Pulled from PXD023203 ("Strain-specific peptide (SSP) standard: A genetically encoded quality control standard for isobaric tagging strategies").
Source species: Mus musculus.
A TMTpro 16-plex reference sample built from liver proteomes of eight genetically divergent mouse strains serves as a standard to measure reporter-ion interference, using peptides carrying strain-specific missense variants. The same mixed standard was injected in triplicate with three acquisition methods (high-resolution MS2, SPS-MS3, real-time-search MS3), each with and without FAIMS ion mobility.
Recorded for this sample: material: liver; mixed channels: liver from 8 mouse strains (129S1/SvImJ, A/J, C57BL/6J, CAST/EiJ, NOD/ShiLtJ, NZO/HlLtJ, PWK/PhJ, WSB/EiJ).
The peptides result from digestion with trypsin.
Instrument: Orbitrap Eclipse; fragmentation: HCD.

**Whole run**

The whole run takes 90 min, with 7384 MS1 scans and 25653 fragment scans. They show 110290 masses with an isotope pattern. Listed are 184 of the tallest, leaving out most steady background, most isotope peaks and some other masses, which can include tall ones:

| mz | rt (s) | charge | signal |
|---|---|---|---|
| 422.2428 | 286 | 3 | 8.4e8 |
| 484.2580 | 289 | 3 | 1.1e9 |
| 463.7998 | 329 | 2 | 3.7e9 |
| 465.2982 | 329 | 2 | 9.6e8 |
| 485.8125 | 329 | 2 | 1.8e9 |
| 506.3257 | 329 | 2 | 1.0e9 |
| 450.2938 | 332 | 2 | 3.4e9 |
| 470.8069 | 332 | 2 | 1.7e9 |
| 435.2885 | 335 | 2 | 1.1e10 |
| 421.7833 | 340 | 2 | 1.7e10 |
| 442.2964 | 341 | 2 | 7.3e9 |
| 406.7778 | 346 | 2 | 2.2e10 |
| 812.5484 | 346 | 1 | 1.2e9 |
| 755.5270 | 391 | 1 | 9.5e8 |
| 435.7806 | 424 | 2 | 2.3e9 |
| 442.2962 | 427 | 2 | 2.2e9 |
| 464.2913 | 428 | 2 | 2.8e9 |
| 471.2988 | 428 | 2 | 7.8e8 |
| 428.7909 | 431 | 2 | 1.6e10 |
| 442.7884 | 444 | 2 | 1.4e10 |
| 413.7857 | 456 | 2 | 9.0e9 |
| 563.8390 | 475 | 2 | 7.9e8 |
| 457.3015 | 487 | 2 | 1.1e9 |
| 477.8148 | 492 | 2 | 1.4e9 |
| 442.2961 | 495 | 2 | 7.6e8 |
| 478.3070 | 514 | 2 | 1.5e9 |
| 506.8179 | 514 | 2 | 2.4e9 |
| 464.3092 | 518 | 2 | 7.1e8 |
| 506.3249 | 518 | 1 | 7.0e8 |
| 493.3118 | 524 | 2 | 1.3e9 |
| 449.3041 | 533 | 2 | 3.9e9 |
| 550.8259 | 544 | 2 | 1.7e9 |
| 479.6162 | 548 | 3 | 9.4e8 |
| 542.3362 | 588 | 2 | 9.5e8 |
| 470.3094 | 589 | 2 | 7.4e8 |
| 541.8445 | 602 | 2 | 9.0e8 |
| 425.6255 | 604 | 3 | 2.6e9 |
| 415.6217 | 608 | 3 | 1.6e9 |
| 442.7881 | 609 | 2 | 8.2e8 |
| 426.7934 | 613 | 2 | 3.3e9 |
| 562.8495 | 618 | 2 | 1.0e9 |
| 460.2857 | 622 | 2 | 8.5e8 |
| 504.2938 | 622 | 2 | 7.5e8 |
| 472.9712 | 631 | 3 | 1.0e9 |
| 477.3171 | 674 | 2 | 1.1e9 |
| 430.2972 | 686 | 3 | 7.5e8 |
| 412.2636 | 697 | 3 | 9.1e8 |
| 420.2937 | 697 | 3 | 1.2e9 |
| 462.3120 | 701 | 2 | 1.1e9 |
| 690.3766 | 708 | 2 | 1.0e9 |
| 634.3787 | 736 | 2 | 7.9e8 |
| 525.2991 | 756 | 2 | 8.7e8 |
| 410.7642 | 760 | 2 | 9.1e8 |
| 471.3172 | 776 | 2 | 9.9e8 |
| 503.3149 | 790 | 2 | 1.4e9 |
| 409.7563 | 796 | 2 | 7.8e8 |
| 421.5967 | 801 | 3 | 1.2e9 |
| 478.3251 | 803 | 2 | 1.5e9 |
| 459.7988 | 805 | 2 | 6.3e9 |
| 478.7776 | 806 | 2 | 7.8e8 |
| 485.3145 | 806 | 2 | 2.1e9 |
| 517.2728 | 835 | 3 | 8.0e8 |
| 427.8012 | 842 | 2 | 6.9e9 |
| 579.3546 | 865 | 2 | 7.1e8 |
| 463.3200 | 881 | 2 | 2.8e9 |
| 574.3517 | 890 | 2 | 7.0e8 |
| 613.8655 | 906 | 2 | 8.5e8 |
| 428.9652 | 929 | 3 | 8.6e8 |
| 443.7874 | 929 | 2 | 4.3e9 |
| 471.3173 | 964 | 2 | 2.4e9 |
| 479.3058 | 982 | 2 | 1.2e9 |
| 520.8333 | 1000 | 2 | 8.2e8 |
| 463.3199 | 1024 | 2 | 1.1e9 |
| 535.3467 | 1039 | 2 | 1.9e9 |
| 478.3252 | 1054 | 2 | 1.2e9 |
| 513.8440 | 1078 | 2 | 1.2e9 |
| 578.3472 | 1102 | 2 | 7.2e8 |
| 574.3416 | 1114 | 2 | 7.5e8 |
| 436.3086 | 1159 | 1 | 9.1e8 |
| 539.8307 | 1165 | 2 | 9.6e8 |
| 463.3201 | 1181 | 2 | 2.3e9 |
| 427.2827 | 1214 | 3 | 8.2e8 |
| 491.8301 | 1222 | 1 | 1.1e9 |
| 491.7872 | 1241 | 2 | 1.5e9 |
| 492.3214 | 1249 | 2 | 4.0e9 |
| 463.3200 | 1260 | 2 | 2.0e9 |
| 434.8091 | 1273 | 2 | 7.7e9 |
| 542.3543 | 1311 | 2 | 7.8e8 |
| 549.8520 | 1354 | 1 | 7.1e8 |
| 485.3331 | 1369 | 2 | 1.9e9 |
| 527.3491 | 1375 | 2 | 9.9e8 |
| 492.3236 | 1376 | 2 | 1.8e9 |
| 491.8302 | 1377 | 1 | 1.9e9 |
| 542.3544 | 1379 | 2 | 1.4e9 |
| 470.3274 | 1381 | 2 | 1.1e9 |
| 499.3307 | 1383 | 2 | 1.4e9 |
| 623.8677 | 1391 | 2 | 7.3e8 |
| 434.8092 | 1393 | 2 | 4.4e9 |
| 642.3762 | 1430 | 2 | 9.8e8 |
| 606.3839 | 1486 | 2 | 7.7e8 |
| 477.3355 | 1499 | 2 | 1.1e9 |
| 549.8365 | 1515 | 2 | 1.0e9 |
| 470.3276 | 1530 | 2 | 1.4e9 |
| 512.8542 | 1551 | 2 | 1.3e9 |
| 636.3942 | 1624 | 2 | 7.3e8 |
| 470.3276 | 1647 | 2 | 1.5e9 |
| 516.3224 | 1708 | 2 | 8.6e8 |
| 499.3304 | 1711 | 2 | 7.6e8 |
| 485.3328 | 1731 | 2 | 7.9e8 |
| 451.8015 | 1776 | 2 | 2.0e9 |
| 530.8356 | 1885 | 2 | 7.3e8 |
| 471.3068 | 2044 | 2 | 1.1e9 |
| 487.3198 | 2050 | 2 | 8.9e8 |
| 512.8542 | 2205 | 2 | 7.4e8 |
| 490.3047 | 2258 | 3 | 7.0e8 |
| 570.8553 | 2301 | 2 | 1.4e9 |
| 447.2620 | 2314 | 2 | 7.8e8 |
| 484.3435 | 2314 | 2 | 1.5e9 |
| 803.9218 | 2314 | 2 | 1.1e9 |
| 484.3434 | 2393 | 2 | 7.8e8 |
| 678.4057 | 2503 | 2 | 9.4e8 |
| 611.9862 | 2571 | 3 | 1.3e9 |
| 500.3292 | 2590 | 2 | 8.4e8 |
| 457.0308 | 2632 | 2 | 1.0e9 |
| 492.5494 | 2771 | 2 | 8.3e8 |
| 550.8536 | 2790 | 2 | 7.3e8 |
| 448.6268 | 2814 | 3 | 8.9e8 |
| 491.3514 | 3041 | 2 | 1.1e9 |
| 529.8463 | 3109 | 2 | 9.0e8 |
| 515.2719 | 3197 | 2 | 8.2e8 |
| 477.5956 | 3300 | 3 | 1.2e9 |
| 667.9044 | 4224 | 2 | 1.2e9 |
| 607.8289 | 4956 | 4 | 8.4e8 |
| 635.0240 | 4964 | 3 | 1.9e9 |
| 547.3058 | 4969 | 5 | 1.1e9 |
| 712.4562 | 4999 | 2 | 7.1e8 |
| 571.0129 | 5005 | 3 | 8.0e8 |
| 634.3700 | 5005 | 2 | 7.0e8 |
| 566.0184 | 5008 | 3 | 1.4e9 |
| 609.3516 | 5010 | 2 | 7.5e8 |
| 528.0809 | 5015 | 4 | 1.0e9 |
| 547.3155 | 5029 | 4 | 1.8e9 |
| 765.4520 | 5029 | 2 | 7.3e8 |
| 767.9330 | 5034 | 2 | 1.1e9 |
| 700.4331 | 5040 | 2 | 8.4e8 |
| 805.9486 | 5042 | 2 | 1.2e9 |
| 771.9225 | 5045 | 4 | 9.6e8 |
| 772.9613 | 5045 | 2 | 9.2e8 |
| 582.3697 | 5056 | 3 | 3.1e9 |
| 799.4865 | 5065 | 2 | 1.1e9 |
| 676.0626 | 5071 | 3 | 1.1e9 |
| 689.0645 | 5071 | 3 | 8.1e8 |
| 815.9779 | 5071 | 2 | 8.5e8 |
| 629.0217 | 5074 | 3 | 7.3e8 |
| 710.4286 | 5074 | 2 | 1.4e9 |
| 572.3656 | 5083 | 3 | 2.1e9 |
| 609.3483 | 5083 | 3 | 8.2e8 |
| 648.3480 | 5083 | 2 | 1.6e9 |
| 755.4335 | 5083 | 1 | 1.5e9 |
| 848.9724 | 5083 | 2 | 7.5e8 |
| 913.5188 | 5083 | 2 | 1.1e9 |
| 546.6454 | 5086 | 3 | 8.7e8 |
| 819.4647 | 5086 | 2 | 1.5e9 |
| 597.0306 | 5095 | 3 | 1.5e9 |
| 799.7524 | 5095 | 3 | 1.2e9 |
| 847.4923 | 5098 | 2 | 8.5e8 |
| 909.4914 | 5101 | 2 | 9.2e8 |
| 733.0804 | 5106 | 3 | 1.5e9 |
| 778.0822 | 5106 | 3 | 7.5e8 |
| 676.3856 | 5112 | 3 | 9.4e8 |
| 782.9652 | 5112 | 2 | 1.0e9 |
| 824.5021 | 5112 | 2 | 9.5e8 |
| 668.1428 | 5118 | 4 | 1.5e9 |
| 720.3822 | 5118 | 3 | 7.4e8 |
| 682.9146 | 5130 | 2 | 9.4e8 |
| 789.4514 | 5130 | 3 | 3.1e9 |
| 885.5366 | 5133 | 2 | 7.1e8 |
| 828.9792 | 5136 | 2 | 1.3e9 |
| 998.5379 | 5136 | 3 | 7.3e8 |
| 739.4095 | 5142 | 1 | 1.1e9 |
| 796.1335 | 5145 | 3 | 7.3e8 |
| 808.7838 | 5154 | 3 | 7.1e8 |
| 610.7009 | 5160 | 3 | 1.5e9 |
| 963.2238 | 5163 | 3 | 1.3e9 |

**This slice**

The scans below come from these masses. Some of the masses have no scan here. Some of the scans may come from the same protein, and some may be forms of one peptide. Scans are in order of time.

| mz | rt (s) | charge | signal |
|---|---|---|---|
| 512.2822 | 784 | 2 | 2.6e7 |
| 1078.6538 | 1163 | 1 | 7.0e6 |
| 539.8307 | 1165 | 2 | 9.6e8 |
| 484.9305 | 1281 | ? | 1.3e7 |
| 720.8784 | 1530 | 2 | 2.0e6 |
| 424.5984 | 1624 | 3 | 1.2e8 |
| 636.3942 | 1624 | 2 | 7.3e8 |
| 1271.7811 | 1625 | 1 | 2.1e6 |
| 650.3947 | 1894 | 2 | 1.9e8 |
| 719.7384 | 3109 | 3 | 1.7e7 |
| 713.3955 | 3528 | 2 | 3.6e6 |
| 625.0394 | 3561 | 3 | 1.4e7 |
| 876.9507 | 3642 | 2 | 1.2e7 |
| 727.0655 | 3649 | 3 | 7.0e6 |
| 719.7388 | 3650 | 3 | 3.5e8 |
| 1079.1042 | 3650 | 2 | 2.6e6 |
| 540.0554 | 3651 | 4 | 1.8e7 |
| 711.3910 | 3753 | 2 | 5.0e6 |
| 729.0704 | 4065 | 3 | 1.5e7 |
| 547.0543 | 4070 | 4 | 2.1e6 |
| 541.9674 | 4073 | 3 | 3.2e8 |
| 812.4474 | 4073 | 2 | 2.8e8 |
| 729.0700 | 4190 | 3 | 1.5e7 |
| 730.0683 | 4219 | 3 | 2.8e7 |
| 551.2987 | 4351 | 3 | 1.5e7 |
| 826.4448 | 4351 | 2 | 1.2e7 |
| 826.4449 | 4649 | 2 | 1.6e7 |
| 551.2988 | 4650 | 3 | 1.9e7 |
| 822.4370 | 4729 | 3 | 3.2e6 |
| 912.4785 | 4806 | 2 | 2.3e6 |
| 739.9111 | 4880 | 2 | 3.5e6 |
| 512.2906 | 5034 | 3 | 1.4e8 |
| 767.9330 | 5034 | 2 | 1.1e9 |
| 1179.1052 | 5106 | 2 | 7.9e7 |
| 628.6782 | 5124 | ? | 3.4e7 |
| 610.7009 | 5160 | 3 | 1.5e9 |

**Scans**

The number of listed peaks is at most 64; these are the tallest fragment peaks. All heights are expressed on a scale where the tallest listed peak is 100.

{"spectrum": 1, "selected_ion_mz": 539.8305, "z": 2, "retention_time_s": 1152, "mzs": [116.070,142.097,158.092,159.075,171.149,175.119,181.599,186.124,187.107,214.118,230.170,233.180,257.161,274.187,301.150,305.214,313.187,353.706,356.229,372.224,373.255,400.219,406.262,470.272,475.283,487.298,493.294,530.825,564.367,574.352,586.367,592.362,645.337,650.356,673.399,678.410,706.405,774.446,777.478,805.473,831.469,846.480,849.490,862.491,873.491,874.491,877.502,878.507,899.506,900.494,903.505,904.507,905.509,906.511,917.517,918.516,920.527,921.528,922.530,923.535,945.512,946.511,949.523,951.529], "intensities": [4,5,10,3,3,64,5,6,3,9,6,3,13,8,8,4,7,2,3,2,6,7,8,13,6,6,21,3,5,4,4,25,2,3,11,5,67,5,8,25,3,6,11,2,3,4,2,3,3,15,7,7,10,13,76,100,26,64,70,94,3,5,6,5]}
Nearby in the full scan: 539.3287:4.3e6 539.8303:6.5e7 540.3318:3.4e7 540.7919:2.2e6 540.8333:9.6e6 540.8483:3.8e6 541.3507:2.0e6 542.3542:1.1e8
Best match: [+304.2071]-TSVNVVR
ID confidence: 99%
From: Carbamoyl-phosphate synthase [ammonia], mitochondrial (Cps1, Q8C196)
Fragment ions: y1+ 175.119 | y2+ 274.187 | y3+ 373.255 | y4+ 487.298 | y5+ 586.367 | y6+ 673.399 | b1+ 406.262 | b2+ 493.294 | b3+ 592.362 | b4+ 706.405 | b5+ 805.473 | y1-NH3+ 158.092 | y2-NH3+ 257.161 | y3-NH3+ 356.229 | y4-NH3+ 470.272 | b2-H2O+ 475.283 | b3-H2O+ 574.352 | a3+ 564.367 | a4+ 678.410 | a5+ 777.478 | parent-H2O++ 530.825 | internal SVN 301.150 | internal VNV 313.187 | internal SVNV 400.219 | whole tag 305.214

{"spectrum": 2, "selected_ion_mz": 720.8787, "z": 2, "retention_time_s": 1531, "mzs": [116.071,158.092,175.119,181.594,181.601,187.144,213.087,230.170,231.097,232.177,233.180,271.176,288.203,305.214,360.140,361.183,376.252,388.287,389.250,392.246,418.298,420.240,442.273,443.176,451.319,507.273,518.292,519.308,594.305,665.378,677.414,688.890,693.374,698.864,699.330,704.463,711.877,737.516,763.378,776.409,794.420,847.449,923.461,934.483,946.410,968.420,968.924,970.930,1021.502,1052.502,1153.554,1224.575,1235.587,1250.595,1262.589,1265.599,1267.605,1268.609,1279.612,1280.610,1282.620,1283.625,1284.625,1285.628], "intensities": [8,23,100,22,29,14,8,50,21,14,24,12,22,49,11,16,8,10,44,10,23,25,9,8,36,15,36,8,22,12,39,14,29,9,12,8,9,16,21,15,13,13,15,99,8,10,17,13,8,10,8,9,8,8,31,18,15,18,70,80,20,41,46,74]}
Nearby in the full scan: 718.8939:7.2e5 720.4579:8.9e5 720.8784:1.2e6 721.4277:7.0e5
Best match: [+304.2071]-SDSVTEETLR
ID confidence: 99%
From: Carbamoyl-phosphate synthase [ammonia], mitochondrial (Cps1, Q8C196)
Fragment ions: y1+ 175.119 | y2+ 288.203 | y3+ 389.250 | y4+ 518.292 | y7+ 847.449 | y8+ 934.483 | b1+ 392.246 | b2+ 507.273 | b3+ 594.305 | b4+ 693.374 | b5+ 794.420 | b6+ 923.461 | b7+ 1052.502 | b8+ 1153.554 | y1-NH3+ 158.092 | y2-NH3+ 271.176 | b5-H2O+ 776.409 | a4+ 665.378 | parent-H2O++ 711.877 | internal TEE 360.140 | whole tag 305.214

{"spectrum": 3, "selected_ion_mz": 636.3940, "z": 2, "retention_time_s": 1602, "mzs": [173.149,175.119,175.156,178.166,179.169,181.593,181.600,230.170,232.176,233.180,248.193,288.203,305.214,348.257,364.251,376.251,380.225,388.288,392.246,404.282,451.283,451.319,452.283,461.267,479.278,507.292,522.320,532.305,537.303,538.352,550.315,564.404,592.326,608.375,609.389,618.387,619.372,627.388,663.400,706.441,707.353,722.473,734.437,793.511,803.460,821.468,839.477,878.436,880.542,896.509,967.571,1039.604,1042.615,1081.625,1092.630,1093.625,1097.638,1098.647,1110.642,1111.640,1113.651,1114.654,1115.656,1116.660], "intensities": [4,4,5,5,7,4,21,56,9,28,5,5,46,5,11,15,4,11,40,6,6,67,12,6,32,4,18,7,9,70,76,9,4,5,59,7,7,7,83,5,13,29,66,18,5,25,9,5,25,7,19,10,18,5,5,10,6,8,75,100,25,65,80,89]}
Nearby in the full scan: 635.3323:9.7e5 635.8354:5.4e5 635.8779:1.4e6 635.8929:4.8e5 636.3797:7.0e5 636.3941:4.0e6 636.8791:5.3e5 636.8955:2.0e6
Best match: [+304.2071]-SSALASK[+304.2071]
ID confidence: 99%
From: Carbamoyl-phosphate synthase [ammonia], mitochondrial (Cps1, Q8C196) (or a close relative)
Fragment ions: y1+ 451.319 | y2+ 538.352 | y3+ 609.389 | y4+ 722.473 | y5+ 793.511 | y6+ 880.542 | b1+ 392.246 | b2+ 479.278 | b3+ 550.315 | b4+ 663.400 | b5+ 734.437 | b6+ 821.468 | b2-H2O+ 461.267 | b3-H2O+ 532.305 | b6-H2O+ 803.460 | a1+ 364.251 | a2+ 451.283 | a3+ 522.320 | a5+ 706.441 | parent-H2O++ 627.388 | whole tag 305.214

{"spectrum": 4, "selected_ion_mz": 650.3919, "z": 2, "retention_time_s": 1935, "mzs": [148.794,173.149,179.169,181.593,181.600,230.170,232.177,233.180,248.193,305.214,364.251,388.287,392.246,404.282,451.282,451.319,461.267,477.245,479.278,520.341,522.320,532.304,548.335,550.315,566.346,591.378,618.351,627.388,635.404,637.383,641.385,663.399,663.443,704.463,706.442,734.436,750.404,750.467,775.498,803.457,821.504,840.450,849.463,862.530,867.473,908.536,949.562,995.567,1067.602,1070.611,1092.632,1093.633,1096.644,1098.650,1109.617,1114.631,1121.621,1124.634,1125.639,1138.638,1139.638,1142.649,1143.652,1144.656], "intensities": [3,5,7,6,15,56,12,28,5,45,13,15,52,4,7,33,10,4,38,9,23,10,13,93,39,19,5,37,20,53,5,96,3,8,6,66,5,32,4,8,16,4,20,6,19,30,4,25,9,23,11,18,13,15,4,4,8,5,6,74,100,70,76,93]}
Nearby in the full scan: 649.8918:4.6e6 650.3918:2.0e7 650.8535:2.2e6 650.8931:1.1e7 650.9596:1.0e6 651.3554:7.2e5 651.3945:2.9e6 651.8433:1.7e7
Compared with scan 3, this peptide measures about 28.00 Da heavier. The peaks in common include scan 3's b1+, b2+, b3+, b4+, b5+ and y1+. Moved by the same mass: scan 3's b6+ to 849.463, y2+ to 566.346, y3+ to 637.383, y4+ to 750.467, y5+ to 821.504.
Best match: [+304.2071]-SSALAS[+27.9949]K[+304.2071]
ID confidence: 90%
From: Carbamoyl-phosphate synthase [ammonia], mitochondrial (Cps1, Q8C196) (or a close relative)
Fragment ions: y1+ 451.319 | y2+ 566.346 | y3+ 637.383 | y4+ 750.467 | y5+ 821.504 | y6+ 908.536 | b1+ 392.246 | b2+ 479.278 | b3+ 550.315 | b4+ 663.399 | b5+ 734.436 | b6+ 849.463 | y2-H2O+ 548.335 | b2-H2O+ 461.267 | b3-H2O+ 532.304 | a1+ 364.251 | a2+ 451.282 | a3+ 522.320 | a4+ 635.404 | a5+ 706.442 | parent-H2O++ 641.385 | whole tag 305.214

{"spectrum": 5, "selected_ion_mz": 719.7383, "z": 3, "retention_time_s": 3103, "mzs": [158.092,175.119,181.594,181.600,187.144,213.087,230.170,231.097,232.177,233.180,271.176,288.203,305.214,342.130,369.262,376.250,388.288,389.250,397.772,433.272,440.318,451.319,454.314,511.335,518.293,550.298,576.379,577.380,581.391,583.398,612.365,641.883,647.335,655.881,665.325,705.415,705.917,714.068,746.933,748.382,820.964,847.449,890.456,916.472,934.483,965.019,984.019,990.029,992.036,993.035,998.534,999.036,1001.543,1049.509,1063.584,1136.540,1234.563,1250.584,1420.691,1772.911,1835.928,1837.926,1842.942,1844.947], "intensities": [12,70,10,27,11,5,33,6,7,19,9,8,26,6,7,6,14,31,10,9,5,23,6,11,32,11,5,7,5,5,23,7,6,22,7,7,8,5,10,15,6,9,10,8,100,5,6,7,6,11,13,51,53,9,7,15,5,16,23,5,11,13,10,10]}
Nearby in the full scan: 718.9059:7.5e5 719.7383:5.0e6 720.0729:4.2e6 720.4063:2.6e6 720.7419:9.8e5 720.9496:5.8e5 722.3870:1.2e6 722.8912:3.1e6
Compared with scan 2, the neutral mass is about 716.45 Da heavier. Shared peaks include scan 2's y1+, y2+, y3+, y4+, y7+ and y8+.
Best match: [+304.2071]-K[+304.2071]GLNSDSVTEETLR
ID confidence: 99%
From: Carbamoyl-phosphate synthase [ammonia], mitochondrial (Cps1, Q8C196)
Fragment ions: y1+ 175.119 | y2+ 288.203 | y3+ 389.250 | y4+ 518.293 | y5+ 647.335 | y6+ 748.382 | y7+ 847.449 | y8+ 934.483 | y9+ 1049.509 | y10+ 1136.540 | y11+ 1250.584 | y13+ 1420.691 | b1++ 369.262 | b2++ 397.772 | b3++ 454.314 | b4++ 511.335 | b6++ 612.365 | b7++ 655.881 | b8++ 705.415 | y1-NH3+ 158.092 | y2-NH3+ 271.176 | y8-H2O+ 916.472 | b9-H2O++ 746.933 | parent-NH3+++ 714.068 | internal TE-H2O 213.087 | internal TE 231.097 | whole tag 305.214 | b8++ 13C 705.917

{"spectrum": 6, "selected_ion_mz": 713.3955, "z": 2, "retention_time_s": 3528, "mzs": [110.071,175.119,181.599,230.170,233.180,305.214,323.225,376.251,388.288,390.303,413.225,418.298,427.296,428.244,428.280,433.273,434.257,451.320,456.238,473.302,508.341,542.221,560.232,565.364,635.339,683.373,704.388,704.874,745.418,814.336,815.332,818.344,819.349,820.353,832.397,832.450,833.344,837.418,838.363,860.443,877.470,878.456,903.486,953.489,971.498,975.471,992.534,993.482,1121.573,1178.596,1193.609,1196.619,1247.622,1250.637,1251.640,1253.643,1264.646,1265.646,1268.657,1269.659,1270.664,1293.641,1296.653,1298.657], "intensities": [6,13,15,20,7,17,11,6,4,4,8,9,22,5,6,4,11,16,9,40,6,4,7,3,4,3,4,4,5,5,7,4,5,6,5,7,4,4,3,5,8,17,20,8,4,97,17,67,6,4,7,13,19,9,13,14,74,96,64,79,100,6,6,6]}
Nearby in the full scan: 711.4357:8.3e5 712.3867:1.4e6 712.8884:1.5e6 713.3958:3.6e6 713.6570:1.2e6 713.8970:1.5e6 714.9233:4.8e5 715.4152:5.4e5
Best match: no confident match

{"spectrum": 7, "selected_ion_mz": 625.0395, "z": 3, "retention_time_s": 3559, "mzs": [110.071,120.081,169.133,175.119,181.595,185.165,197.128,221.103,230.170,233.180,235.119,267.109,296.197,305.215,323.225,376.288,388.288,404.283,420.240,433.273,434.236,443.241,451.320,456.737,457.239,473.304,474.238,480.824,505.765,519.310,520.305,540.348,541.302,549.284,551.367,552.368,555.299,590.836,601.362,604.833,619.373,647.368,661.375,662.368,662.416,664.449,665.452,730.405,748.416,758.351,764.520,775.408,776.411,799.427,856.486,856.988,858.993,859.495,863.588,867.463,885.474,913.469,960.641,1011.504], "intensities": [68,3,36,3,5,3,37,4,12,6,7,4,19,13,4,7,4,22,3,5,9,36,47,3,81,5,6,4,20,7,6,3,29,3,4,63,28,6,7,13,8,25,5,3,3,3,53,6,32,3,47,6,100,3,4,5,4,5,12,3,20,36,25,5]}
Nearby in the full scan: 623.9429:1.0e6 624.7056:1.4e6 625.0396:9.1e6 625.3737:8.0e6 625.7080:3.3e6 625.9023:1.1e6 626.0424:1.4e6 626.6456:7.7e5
Best match: [+304.2071]-VS[+27.9949]QEHPVVLTK[+304.2071]
ID confidence: 80%
From: Carbamoyl-phosphate synthase [ammonia], mitochondrial (Cps1, Q8C196), if the peptide is right
Fragment ions: y1+ 451.320 | y2+ 552.368 | y3+ 665.452 | y4+ 764.520 | y5+ 863.588 | y6+ 960.641 | y6++ 480.824 | b1+ 404.283 | b2+ 519.310 | b3+ 647.368 | b4+ 776.411 | b5+ 913.469 | b5++ 457.239 | b6++ 505.765 | b7++ 555.299 | b8++ 604.833 | b9++ 661.375 | y7-H2O++ 540.348 | a1+ 376.288 | a4+ 748.416 | a5+ 885.474 | internal PV-CO 169.133 | internal PV 197.128 | internal HP 235.119 | internal EH 267.109 | internal PVV 296.197 | Imm-H 110.071 | whole tag 305.215

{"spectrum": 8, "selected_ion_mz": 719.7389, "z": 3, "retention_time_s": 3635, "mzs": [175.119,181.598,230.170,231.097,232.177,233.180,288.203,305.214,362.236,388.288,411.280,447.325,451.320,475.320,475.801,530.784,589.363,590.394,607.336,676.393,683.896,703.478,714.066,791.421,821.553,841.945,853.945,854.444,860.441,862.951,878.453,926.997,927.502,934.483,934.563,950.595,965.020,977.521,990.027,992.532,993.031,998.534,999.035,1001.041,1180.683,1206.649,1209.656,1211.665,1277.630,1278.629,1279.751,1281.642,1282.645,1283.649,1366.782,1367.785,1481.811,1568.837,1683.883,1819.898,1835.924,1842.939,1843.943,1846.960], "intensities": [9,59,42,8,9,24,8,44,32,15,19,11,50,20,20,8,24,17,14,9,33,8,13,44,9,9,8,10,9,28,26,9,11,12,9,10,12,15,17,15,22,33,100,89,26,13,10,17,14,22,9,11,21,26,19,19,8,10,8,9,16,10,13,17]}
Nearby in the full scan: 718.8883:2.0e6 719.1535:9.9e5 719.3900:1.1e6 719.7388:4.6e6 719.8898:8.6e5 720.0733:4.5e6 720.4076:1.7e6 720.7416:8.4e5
Best match: [+304.2071]-GLNSDSVTEETLRK[+304.2071]
ID confidence: 99%
From: Carbamoyl-phosphate synthase [ammonia], mitochondrial (Cps1, Q8C196)
Fragment ions: y1+ 451.320 | y4+ 821.553 | y4++ 411.280 | y5+ 950.595 | y5++ 475.801 | y7+ 1180.683 | y8+ 1279.751 | y9+ 1366.782 | y9++ 683.896 | y10+ 1481.811 | y11+ 1568.837 | y12++ 841.945 | b1+ 362.236 | b2+ 475.320 | b3+ 589.363 | b4+ 676.393 | b5+ 791.421 | b6+ 878.453 | b7+ 977.521 | b13++ 853.945 | y2-NH3+ 590.394 | y3-NH3+ 703.478 | b6-H2O+ 860.441 | a2+ 447.325 | parent-NH3+++ 714.066 | whole tag 305.214 | b13++ 13C 854.444 | y9+ 13C 1367.785

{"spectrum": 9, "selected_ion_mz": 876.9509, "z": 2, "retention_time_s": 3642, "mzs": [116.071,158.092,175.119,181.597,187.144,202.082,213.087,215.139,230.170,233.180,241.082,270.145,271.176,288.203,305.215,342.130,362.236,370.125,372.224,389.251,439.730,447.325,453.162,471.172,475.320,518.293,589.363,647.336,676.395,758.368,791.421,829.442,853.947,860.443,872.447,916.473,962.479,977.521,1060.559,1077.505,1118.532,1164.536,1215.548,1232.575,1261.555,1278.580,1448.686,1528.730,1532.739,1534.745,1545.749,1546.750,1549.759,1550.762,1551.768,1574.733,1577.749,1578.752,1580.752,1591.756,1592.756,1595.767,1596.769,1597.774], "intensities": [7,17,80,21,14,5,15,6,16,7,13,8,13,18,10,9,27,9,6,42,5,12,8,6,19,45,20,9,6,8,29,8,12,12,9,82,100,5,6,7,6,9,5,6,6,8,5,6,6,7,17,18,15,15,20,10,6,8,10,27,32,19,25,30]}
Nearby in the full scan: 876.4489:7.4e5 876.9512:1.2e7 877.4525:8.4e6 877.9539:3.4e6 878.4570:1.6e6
Compared with scan 2, this peptide measures about 312.14 Da heavier. Recurring here: that scan's y1+, y2+, y3+ and y4+.
Best match: [+304.2071]-GLNSDSVT[+27.9949]EETLR
ID confidence: 90%
From: Carbamoyl-phosphate synthase [ammonia], mitochondrial (Cps1, Q8C196)
Fragment ions: y1+ 175.119 | y2+ 288.203 | y3+ 389.251 | y4+ 518.293 | y5+ 647.336 | y8+ 962.479 | y9+ 1077.505 | y10+ 1164.536 | y11+ 1278.580 | b1+ 362.236 | b2+ 475.320 | b3+ 589.363 | b4+ 676.395 | b5+ 791.421 | b7+ 977.521 | y1-NH3+ 158.092 | y2-NH3+ 271.176 | y3-NH3+ 372.224 | y6-H2O+ 758.368 | y11-NH3+ 1261.555 | b6-H2O+ 860.443 | a2+ 447.325 | internal TL-CO 187.144 | internal NS 202.082 | internal TL 215.139 | whole tag 305.215

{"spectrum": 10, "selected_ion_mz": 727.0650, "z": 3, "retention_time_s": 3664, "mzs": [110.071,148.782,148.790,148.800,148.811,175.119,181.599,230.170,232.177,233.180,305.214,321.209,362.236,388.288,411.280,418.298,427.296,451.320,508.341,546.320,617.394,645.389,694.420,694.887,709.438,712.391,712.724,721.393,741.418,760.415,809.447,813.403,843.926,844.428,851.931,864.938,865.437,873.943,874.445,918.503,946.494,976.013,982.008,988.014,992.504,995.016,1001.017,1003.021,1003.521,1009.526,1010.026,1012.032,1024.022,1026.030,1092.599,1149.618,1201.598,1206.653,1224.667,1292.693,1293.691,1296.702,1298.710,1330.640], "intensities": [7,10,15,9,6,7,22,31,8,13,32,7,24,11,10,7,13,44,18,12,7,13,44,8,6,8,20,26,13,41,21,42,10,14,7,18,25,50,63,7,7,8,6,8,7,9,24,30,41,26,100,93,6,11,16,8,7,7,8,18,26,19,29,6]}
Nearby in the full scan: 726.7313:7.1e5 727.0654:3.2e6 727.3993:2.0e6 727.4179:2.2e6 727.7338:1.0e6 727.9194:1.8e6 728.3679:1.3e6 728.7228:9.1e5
Best match: [+304.2071]-GLNSDSVTEETLRK[+304.2071] with a sodium ion in place of a proton (+21.982 Da); the site is not settled
ID confidence: 30%
From: Carbamoyl-phosphate synthase [ammonia], mitochondrial (Cps1, Q8C196), if the peptide is right
Fragment ions: y1+ 451.320 | y4++ 411.280 | b1+ 362.236 | b5+ 813.403 | b13++ 864.938 | y12-H2O++ 843.926 | y12-NH3++ 844.428 | parent-NH3+++ 721.393 | whole tag 305.214 | b13++ 13C 865.437

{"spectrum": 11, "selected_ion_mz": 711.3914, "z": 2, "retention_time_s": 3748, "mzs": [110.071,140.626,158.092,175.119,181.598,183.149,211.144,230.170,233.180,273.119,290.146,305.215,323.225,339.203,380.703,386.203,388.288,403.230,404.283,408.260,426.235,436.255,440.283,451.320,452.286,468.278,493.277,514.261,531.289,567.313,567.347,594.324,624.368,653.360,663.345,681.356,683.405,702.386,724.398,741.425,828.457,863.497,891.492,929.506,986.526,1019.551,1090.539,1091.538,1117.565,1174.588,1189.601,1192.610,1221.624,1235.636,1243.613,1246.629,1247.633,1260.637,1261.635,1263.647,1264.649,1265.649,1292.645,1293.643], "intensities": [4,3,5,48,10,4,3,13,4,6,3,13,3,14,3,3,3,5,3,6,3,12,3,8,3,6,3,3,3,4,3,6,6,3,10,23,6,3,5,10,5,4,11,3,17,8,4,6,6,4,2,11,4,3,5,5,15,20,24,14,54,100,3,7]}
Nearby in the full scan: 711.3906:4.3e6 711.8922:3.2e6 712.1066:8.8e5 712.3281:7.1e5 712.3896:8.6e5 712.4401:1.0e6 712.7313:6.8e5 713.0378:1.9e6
Best match: [+304.2071]-MGTSPLQIDR
ID confidence: 99%
From: Carbamoyl-phosphate synthase [ammonia], mitochondrial (Cps1, Q8C196)
Fragment ions: y1+ 175.119 | y2+ 290.146 | y3+ 403.230 | y4+ 531.289 | y6+ 741.425 | y7+ 828.457 | y8+ 929.506 | y9+ 986.526 | b1+ 436.255 | b2+ 493.277 | b3+ 594.324 | b4+ 681.356 | b6+ 891.492 | b7+ 1019.551 | y1-NH3+ 158.092 | y2-NH3+ 273.119 | y3-NH3+ 386.203 | y4-NH3+ 514.261 | y6-NH3+ 724.398 | b4-H2O+ 663.345 | a1+ 408.260 | a4+ 653.360 | a6+ 863.497 | parent-H2O++ 702.386 | internal PLQ 339.203 | internal SPLQ 426.235 | internal PLQI 452.286 | internal PLQID 567.313 | whole tag 305.215

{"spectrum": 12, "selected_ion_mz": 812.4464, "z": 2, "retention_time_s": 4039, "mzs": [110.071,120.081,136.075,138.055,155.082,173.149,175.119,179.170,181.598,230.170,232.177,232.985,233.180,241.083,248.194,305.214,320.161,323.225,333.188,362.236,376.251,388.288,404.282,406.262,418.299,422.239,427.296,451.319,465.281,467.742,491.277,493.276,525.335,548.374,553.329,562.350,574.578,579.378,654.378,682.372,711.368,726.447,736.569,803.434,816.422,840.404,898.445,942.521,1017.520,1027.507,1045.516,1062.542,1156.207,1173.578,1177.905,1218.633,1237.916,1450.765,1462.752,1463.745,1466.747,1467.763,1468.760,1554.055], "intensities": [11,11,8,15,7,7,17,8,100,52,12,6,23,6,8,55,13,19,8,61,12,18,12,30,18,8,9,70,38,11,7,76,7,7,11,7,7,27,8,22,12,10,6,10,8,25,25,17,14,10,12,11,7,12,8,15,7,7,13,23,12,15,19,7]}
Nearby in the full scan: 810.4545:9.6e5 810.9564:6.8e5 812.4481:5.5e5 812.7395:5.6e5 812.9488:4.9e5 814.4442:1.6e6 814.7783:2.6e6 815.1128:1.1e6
Best match: [+304.2071]-TFEESFQK[+304.2071]
ID confidence: 99%
From: Carbamoyl-phosphate synthase [ammonia], mitochondrial (Cps1, Q8C196)
Fragment ions: y1+ 451.319 | y2+ 579.378 | y3+ 726.447 | y5+ 942.521 | y7+ 1218.633 | b1+ 406.262 | b2+ 553.329 | b3+ 682.372 | b5+ 898.445 | b6+ 1045.516 | b7+ 1173.578 | y2-NH3+ 562.350 | b6-H2O+ 1027.507 | a2+ 525.335 | a3+ 654.378 | a6+ 1017.520 | parent-H2O++ 803.434 | Imm-F 120.081 | whole tag 305.214

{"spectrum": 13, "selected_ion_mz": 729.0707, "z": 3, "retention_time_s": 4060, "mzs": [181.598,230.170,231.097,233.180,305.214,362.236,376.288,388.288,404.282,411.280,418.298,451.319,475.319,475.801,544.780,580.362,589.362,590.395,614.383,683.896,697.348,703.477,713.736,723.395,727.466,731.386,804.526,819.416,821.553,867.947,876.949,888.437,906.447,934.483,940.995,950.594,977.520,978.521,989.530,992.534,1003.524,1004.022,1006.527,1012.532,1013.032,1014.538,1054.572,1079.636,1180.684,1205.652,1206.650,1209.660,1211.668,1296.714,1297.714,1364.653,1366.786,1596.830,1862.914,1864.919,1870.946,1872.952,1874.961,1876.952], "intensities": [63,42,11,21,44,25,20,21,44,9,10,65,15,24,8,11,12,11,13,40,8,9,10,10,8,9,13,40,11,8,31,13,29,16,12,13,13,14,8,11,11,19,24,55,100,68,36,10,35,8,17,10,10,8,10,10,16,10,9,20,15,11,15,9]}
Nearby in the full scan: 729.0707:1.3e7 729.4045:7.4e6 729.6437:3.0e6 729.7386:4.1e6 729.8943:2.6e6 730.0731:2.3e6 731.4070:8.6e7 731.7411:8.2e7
Relative to scan 8, this peptide measures about 28.00 Da heavier. The peaks in common include scan 8's y1+, y4+, y4++, y5+, y5++, y7+, y9+ and y9++. Shifted by that mass, divided by the ion's charge: scan 8's b5+ to 819.416, b6+ to 906.447, b13++ to 867.947, y11+ to 1596.830.
Best match: [+304.2071]-GLNS[+27.9949]DSVTEETLRK[+304.2071]
ID confidence: 90%
From: Carbamoyl-phosphate synthase [ammonia], mitochondrial (Cps1, Q8C196)
Fragment ions: y1+ 451.319 | y4+ 821.553 | y4++ 411.280 | y5+ 950.594 | y5++ 475.801 | y6+ 1079.636 | y7+ 1180.684 | y9+ 1366.786 | y9++ 683.896 | y11+ 1596.830 | b1+ 362.236 | b2+ 475.319 | b3+ 589.362 | b5+ 819.416 | b6+ 906.447 | b10+ 1364.653 | b13++ 867.947 | y2-NH3+ 590.395 | y3-NH3+ 703.477 | y4-NH3+ 804.526 | b6-H2O+ 888.437 | parent-NH3+++ 723.395 | whole tag 305.214

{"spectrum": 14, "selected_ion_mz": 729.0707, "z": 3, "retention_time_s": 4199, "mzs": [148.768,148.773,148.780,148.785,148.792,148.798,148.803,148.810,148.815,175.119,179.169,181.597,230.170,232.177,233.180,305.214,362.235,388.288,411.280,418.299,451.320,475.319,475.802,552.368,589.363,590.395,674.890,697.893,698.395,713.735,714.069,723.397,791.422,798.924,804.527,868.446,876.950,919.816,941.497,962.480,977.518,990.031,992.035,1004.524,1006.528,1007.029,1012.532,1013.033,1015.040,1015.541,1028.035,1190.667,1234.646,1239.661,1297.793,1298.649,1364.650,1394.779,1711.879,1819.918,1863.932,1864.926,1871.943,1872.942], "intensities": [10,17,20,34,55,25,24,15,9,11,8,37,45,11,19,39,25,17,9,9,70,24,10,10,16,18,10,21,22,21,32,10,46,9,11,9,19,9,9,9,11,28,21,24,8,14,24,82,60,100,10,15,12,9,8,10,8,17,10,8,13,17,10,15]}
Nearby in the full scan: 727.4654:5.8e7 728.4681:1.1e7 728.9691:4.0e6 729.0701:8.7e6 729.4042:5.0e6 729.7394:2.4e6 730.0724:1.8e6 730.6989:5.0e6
Same precursor as scan 13, but 2 min later. A modification may sit on another residue here, which would move the fragments between the two sites. Shared peaks include scan 13's b1+, b2+, b3+, b10+, y1+, y4++ and y5++.
Best match: [+304.2071]-GLNSDSVT[+27.9949]EETLRK[+304.2071]
ID confidence: 80%
Also possible: [+304.2071]-GLNSDS[+27.9949]VTEETLRK[+304.2071] (10%)
Positional isomers that this scan does not fully resolve.
From: Carbamoyl-phosphate synthase [ammonia], mitochondrial (Cps1, Q8C196)
Fragment ions for the leading candidate: y1+ 451.320 | y4++ 411.280 | y5++ 475.802 | y9+ 1394.779 | y9++ 697.893 | y11++ 798.924 | b1+ 362.235 | b2+ 475.319 | b3+ 589.363 | b5+ 791.422 | b7+ 977.518 | b10+ 1364.650 | y2-NH3+ 590.395 | y4-NH3+ 804.527 | y7-H2O+ 1190.667 | parent-NH3+++ 723.397 | whole tag 305.214 | y9++ 13C 698.395

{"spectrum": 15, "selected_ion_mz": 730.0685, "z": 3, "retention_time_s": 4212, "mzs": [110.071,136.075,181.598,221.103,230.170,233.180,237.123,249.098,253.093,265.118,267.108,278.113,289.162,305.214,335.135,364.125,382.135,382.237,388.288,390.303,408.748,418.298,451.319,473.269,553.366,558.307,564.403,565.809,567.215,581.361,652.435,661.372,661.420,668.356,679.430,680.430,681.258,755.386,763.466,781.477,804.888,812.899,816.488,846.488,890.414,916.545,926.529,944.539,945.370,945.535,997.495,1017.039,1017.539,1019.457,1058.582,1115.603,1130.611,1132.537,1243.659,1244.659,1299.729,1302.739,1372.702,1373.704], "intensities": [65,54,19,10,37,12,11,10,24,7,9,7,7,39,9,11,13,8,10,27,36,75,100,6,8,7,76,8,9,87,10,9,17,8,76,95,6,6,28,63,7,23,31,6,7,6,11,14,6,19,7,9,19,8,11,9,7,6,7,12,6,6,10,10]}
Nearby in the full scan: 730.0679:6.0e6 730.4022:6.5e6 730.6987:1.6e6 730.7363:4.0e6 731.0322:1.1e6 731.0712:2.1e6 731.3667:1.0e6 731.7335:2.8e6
Best match: [+304.2071]-LYVTYNGQEHDIK[+304.2071]
ID confidence: 99%
From: Carbamoyl-phosphate synthase [ammonia], mitochondrial (Cps1, Q8C196)
Fragment ions: y1+ 451.319 | y2+ 564.403 | y3+ 679.430 | y4+ 816.488 | y4++ 408.748 | y5+ 945.535 | y5++ 473.269 | y7+ 1130.611 | y7++ 565.809 | y8+ 1244.659 | b1+ 418.298 | b2+ 581.361 | b3+ 680.430 | b4+ 781.477 | b5+ 944.539 | b6+ 1058.582 | b7+ 1115.603 | b8+ 1243.659 | b9+ 1372.702 | b10++ 755.386 | b11++ 812.899 | y3-H2O+ 661.420 | b4-H2O+ 763.466 | b5-H2O+ 926.529 | a1+ 390.303 | a2+ 553.366 | a3+ 652.435 | a5+ 916.545 | internal TY-CO 237.123 | internal EH-H2O 249.098 | internal HD 253.093 | internal TY 265.118 | internal EH 267.108 | internal YN 278.113 | internal YNG 335.135 | internal EHD-H2O 364.125 | internal EHD 382.135 | Imm-H 110.071 | Imm-Y 136.075 | whole tag 305.214 | b9+ 13C 1373.704

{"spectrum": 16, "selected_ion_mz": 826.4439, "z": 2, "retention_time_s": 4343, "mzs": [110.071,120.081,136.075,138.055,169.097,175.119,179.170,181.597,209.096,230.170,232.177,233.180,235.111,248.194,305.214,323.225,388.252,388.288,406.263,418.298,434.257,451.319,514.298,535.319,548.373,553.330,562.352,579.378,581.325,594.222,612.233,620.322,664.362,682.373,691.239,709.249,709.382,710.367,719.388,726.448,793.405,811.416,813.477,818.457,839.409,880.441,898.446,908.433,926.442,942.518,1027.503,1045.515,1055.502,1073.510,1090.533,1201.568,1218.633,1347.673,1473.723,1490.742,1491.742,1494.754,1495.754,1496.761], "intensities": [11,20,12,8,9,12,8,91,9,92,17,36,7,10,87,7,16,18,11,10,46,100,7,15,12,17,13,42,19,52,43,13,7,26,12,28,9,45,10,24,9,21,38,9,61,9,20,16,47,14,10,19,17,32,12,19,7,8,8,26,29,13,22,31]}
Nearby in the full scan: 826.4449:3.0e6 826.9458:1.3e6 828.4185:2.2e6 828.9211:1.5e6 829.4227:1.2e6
Against scan 12, this peptide measures about 27.99 Da heavier. Shared peaks include that scan's y1+, y2+, y3+, y5+ and y7+. Moved by the same mass: that scan's b1+ to 434.257, b2+ to 581.325, b3+ to 710.367, b5+ to 926.442, b6+ to 1073.510.
Best match: [+304.2071]-T[+27.9949]FEESFQK[+304.2071]
ID confidence: 85%
From: Carbamoyl-phosphate synthase [ammonia], mitochondrial (Cps1, Q8C196)
Fragment ions: y1+ 451.319 | y2+ 579.378 | y3+ 726.448 | y4+ 813.477 | y5+ 942.518 | y7+ 1218.633 | b1+ 434.257 | b2+ 581.325 | b3+ 710.367 | b4+ 839.409 | b5+ 926.442 | b6+ 1073.510 | b7+ 1201.568 | y2-NH3+ 562.352 | b5-H2O+ 908.433 | b6-H2O+ 1055.502 | a1+ 406.263 | a2+ 553.330 | a3+ 682.373 | a4+ 811.416 | a5+ 898.446 | a6+ 1045.515 | Imm-F 120.081 | whole tag 305.214

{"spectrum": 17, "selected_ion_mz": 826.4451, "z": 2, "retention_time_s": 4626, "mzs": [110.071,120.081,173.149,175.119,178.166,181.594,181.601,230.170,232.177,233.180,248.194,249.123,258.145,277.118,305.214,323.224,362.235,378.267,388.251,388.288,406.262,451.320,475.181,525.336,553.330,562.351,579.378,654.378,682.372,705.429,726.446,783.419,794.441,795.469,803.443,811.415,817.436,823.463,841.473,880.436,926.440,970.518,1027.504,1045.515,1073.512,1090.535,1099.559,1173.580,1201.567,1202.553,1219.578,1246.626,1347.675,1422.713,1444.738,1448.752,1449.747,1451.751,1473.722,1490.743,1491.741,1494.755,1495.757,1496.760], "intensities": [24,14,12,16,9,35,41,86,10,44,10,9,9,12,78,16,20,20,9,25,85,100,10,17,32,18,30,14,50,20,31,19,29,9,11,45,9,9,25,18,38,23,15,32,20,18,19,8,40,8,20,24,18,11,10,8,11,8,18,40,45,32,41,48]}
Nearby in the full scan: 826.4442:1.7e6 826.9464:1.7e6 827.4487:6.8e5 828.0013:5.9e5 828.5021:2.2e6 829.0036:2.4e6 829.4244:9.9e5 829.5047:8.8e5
The same precursor as scan 16, but 5 min later. A modification may sit on another residue here, which would move the fragments between the two sites. Recurring here: that scan's b5+, b6+, b7+, y1+, y2+ and y3+.
Best match: [+304.2071]-TFEES[+27.9949]FQK[+304.2071]
ID confidence: 90%
From: Carbamoyl-phosphate synthase [ammonia], mitochondrial (Cps1, Q8C196)
Fragment ions: y1+ 451.320 | y2+ 579.378 | y3+ 726.446 | y4+ 841.473 | y5+ 970.518 | y6+ 1099.559 | y7+ 1246.626 | b1+ 406.262 | b2+ 553.330 | b3+ 682.372 | b4+ 811.415 | b5+ 926.440 | b6+ 1073.512 | b7+ 1201.567 | y2-NH3+ 562.351 | y4-H2O+ 823.463 | a1+ 378.267 | a2+ 525.336 | a3+ 654.378 | a4+ 783.419 | a6+ 1045.515 | a7+ 1173.580 | parent-H2O++ 817.436 | internal FE-CO 249.123 | internal FE 277.118 | Imm-F 120.081 | whole tag 305.214

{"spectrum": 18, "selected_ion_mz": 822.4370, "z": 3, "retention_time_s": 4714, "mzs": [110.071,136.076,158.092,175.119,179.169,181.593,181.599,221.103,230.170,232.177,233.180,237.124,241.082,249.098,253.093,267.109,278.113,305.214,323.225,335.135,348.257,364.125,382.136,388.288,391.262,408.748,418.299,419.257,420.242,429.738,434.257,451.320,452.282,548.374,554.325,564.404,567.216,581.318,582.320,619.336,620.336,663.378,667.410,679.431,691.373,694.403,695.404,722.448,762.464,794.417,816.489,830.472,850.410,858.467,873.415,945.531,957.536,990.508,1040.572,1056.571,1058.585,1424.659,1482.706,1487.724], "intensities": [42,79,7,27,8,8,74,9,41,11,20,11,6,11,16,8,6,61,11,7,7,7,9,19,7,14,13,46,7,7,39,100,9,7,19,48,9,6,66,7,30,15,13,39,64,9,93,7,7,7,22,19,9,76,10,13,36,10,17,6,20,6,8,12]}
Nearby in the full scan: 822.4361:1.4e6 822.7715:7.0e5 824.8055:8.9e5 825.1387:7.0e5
Compared with scan 15, this peptide measures about 277.11 Da heavier. Recurring here: scan 15's y1+, y2+, y3+, y4+, y4++ and y5+. Moved by the same mass: scan 15's b1+ to 695.404 (b3+ here), b2+ to 858.467 (b4+ here), b3+ to 957.536 (b5+ here), b4+ to 1058.585 (b6+ here).
Best match: [+304.2071]-NYLYVTYNGQEHDIK[+304.2071]
ID confidence: 99%
From: Carbamoyl-phosphate synthase [ammonia], mitochondrial (Cps1, Q8C196)
Fragment ions: y1+ 451.320 | y2+ 564.404 | y3+ 679.431 | y4+ 816.489 | y4++ 408.748 | y5+ 945.531 | b1+ 419.257 | b2+ 582.320 | b3+ 695.404 | b4+ 858.467 | b5+ 957.536 | b6+ 1058.585 | y6-NH3+ 1056.571 | b6-H2O+ 1040.572 | a1+ 391.262 | a2+ 554.325 | a3+ 667.410 | a4+ 830.472 | internal EH-H2O 249.098 | internal HD 253.093 | internal EH 267.109 | internal YN 278.113 | internal YNG 335.135 | internal EHD-H2O 364.125 | internal EHD 382.136 | Imm-H 110.071 | Imm-Y 136.076 | whole tag 305.214

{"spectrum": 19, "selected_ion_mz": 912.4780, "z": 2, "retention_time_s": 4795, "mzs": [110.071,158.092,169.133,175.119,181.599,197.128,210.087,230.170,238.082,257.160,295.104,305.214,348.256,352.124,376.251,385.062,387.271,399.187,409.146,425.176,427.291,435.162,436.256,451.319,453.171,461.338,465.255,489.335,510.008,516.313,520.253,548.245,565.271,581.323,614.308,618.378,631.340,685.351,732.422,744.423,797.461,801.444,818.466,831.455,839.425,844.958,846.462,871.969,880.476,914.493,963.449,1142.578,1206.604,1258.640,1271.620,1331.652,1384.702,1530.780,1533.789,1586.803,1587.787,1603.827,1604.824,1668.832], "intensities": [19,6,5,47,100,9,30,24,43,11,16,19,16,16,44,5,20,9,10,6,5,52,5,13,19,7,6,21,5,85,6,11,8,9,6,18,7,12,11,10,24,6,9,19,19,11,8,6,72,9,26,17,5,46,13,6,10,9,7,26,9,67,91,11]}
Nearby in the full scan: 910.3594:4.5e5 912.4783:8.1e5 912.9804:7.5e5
Best match: [+304.2071]-ALENNM[+15.9949]SLDEIVR
ID confidence: 99%
From: Carbamoyl-phosphate synthase [ammonia], mitochondrial (Cps1, Q8C196)
Fragment ions: y1+ 175.119 | y3+ 387.271 | y4+ 516.313 | y5+ 631.340 | y6+ 744.423 | y7+ 831.455 | b1+ 376.251 | b2+ 489.335 | b3+ 618.378 | b4+ 732.422 | b5+ 846.462 | y1-NH3+ 158.092 | y2-NH3+ 257.160 | y5-NH3+ 614.308 | y8-CH4SO+ 914.493 | y10-CH4SO+ 1142.578 | y11-CH4SO+ 1271.620 | y12-CH4SO+ 1384.702 | a1+ 348.256 | a2+ 461.338 | a5+ 818.466 | parent-CH4SO++ 880.476 | whole tag 305.214

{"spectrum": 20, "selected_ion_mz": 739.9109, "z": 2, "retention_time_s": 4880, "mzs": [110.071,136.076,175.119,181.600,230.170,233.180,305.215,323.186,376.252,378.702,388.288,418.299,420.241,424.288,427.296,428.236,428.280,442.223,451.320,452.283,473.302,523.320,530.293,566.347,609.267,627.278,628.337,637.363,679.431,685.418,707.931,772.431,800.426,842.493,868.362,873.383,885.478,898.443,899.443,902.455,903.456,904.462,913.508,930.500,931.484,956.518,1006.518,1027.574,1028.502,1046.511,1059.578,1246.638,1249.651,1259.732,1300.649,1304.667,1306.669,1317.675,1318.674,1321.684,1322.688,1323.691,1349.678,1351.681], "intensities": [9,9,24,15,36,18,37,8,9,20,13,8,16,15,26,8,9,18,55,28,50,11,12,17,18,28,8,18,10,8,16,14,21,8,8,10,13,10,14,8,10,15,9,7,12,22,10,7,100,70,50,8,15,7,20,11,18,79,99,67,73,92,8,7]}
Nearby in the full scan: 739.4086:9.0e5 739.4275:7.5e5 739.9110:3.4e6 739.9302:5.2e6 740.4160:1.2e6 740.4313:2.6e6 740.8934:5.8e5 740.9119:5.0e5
Best match: no confident match

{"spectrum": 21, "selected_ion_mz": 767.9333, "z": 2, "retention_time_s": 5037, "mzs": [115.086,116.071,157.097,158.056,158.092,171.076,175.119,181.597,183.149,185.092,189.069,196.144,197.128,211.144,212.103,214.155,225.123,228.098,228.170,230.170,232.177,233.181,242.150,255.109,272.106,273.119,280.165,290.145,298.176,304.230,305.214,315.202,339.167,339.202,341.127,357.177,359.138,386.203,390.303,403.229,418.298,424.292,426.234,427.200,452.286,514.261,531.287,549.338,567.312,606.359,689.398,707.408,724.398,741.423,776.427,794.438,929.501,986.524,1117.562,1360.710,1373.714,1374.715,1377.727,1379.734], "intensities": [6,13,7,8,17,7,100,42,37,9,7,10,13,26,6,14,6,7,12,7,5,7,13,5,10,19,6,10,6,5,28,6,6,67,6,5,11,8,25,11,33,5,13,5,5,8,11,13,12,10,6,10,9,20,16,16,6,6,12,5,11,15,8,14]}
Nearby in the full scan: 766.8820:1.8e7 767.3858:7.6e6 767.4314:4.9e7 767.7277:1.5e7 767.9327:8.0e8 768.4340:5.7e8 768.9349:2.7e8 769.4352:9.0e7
Relative to scan 11, this peptide measures about 113.08 Da heavier. Recurring here: scan 11's y1+, y2+, y3+, y4+, y6+, y8+ and y9+. Moved by the same mass: scan 11's b1+ to 549.338 (b2+ here), b2+ to 606.359 (b3+ here), b3+ to 707.408 (b4+ here), b4+ to 794.438 (b5+ here).
Best match: [+304.2071]-IMGTSPLQIDR
ID confidence: 99%
From: Carbamoyl-phosphate synthase [ammonia], mitochondrial (Cps1, Q8C196)
Fragment ions: y1+ 175.119 | y2+ 290.145 | y3+ 403.229 | y4+ 531.287 | y6+ 741.423 | y8+ 929.501 | y9+ 986.524 | y10+ 1117.562 | b1+ 418.298 | b2+ 549.338 | b3+ 606.359 | b4+ 707.408 | b5+ 794.438 | y1-NH3+ 158.092 | y2-NH3+ 273.119 | y3-NH3+ 386.203 | y4-NH3+ 514.261 | y6-NH3+ 724.398 | b4-H2O+ 689.398 | b5-H2O+ 776.427 | a1+ 390.303 | internal SP-CO 157.097 | internal PL-CO 183.149 | internal SP 185.092 | internal MG 189.069 | internal PL 211.144 | internal LQ-CO 214.155 | internal LQ 242.150 | internal SPL-H2O 280.165 | internal SPL 298.176 | internal PLQ 339.202 | internal QID 357.177 | internal SPLQ 426.234 | internal PLQI 452.286 | internal PLQID 567.312 | whole tag 305.214

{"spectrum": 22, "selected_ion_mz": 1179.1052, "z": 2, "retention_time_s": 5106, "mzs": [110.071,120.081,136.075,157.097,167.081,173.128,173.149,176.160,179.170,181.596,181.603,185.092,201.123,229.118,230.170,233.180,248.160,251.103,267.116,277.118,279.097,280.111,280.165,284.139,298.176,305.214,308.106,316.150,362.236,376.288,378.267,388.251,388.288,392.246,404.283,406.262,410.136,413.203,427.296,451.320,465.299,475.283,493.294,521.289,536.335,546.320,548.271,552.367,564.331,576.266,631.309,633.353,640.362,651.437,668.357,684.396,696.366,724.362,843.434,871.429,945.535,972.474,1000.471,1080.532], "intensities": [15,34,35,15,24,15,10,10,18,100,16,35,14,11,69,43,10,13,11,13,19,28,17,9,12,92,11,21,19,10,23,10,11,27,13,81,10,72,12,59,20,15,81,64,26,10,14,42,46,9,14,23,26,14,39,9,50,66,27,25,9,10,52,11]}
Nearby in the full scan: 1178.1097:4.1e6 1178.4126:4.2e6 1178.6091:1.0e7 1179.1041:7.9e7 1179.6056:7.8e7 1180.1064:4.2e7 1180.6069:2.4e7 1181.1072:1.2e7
Best match: [+304.2071]-TSAC[+57.0215]FEPSLDYMVTK[+304.2071]
ID confidence: 99%
From: Carbamoyl-phosphate synthase [ammonia], mitochondrial (Cps1, Q8C196)
Fragment ions: y1+ 451.320 | y2+ 552.367 | y3+ 651.437 | y5+ 945.535 | b1+ 406.262 | b2+ 493.294 | b3+ 564.331 | b4+ 724.362 | b5+ 871.429 | b6+ 1000.471 | b2-H2O+ 475.283 | b3-H2O+ 546.320 | a1+ 378.267 | a2+ 465.299 | a3+ 536.335 | a4+ 696.366 | a5+ 843.434 | a6+ 972.474 | internal PSL-H2O 280.165 | internal PSL 298.176 | internal SLD 316.150 | internal DYM 410.136 | internal PSLD 413.203 | internal PSLDY 576.266 | Imm-F 120.081 | Imm-Y 136.075 | whole tag 305.214

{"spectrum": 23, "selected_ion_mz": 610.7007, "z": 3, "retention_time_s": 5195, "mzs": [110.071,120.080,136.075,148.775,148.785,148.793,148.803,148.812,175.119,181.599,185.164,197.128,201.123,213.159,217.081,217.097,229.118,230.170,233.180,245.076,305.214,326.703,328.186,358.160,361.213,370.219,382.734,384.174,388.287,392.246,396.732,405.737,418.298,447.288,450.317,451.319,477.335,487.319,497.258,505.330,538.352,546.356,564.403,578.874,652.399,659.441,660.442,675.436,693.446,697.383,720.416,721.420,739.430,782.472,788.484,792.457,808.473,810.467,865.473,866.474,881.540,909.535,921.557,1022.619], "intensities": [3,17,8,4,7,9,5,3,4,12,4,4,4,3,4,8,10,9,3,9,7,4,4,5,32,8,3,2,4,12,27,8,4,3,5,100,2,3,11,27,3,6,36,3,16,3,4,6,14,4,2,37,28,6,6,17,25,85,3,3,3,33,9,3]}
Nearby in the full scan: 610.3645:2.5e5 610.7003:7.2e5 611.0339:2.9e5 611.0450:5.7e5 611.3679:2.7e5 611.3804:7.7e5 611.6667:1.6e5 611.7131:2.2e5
Best match: [+304.2071]-SIFSAVLDELK[+304.2071]
ID confidence: 99%
From: Carbamoyl-phosphate synthase [ammonia], mitochondrial (Cps1, Q8C196)
Fragment ions: y1+ 451.319 | y2+ 564.403 | y3+ 693.446 | y4+ 808.473 | y5+ 921.557 | b1+ 392.246 | b2+ 505.330 | b3+ 652.399 | b4+ 739.430 | b5+ 810.467 | b6+ 909.535 | b7+ 1022.619 | y3-H2O+ 675.436 | b2-H2O+ 487.319 | b4-H2O+ 721.420 | b5-H2O+ 792.457 | a2+ 477.335 | a5+ 782.472 | a6+ 881.540 | internal VL-CO 185.164 | internal LD-CO 201.123 | internal VL 213.159 | internal DE-CO 217.081 | internal LD 229.118 | internal DE 245.076 | internal VLD 328.186 | internal LDE 358.160 | Imm-F 120.080 | whole tag 305.214

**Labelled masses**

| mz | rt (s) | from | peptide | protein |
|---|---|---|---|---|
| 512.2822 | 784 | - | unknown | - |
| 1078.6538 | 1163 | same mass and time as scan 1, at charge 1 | [+304.2071]-TSVNVVR | Cps1 |
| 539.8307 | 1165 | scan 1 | [+304.2071]-TSVNVVR | Cps1 |
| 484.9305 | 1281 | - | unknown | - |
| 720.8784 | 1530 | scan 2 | [+304.2071]-SDSVTEETLR | Cps1 |
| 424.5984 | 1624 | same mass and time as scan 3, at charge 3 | [+304.2071]-SSALASK[+304.2071] | Cps1 (or a close relative) |
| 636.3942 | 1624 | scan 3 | [+304.2071]-SSALASK[+304.2071] | Cps1 (or a close relative) |
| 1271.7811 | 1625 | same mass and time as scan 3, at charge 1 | [+304.2071]-SSALASK[+304.2071] | Cps1 (or a close relative) |
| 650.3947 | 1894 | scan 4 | [+304.2071]-SSALAS[+27.9949]K[+304.2071] | Cps1 (or a close relative) |
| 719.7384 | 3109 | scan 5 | [+304.2071]-K[+304.2071]GLNSDSVTEETLR | Cps1 |
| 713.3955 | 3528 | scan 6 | unknown | - |
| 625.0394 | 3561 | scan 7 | [+304.2071]-VS[+27.9949]QEHPVVLTK[+304.2071] (uncertain) | Cps1, if the peptide is right |
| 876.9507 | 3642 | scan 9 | [+304.2071]-GLNSDSVT[+27.9949]EETLR | Cps1 |
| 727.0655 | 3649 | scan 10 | [+304.2071]-GLNSDSVTEETLRK[+304.2071] and a sodium ion in place of a proton (+21.982 Da), position not fixed by the fragments (only a guess) | Cps1, if the peptide is right |
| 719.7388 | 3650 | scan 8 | [+304.2071]-GLNSDSVTEETLRK[+304.2071] | Cps1 |
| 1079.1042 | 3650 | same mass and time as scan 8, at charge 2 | [+304.2071]-GLNSDSVTEETLRK[+304.2071] | Cps1 |
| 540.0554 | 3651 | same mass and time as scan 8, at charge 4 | [+304.2071]-GLNSDSVTEETLRK[+304.2071] | Cps1 |
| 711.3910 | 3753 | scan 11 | [+304.2071]-MGTSPLQIDR | Cps1 |
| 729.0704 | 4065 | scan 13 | [+304.2071]-GLNS[+27.9949]DSVTEETLRK[+304.2071] | Cps1 |
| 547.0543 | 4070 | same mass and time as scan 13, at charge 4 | [+304.2071]-GLNS[+27.9949]DSVTEETLRK[+304.2071] | Cps1 |
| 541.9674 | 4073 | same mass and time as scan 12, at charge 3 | [+304.2071]-TFEESFQK[+304.2071] | Cps1 |
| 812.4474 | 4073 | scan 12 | [+304.2071]-TFEESFQK[+304.2071] | Cps1 |
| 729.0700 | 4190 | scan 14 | [+304.2071]-GLNSDSVT[+27.9949]EETLRK[+304.2071] (site uncertain) | Cps1 |
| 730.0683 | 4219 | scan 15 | [+304.2071]-LYVTYNGQEHDIK[+304.2071] | Cps1 |
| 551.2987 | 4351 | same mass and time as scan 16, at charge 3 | [+304.2071]-T[+27.9949]FEESFQK[+304.2071] | Cps1 |
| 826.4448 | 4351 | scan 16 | [+304.2071]-T[+27.9949]FEESFQK[+304.2071] | Cps1 |
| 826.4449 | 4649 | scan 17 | [+304.2071]-TFEES[+27.9949]FQK[+304.2071] | Cps1 |
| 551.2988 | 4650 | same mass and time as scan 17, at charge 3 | [+304.2071]-TFEES[+27.9949]FQK[+304.2071] | Cps1 |
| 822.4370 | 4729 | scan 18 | [+304.2071]-NYLYVTYNGQEHDIK[+304.2071] | Cps1 |
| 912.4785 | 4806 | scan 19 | [+304.2071]-ALENNM[+15.9949]SLDEIVR | Cps1 |
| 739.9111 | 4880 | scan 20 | unknown | - |
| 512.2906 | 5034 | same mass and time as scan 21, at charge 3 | [+304.2071]-IMGTSPLQIDR | Cps1 |
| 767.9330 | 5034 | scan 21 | [+304.2071]-IMGTSPLQIDR | Cps1 |
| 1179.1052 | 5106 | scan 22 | [+304.2071]-TSAC[+57.0215]FEPSLDYMVTK[+304.2071] | Cps1 |
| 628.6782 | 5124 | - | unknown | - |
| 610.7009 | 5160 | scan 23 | [+304.2071]-SIFSAVLDELK[+304.2071] | Cps1 |

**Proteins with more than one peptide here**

- Scans 1, 2, 3, 4, 5, 8, 9, 11, 12, 13, 14, 15, 16, 17, 18, 19, 21, 22 and 23: 14 peptides of Carbamoyl-phosphate synthase [ammonia], mitochondrial (Cps1, Q8C196). These scans cover residues 683-689, 722-728, 758-772, 804-811, 857-869, 892-906, 956-970, 1075-1085 and 1090-1100 of its 1500 residues. 1 of the peptides could also come from a close relative. Scans 7 and 10 may belong here too.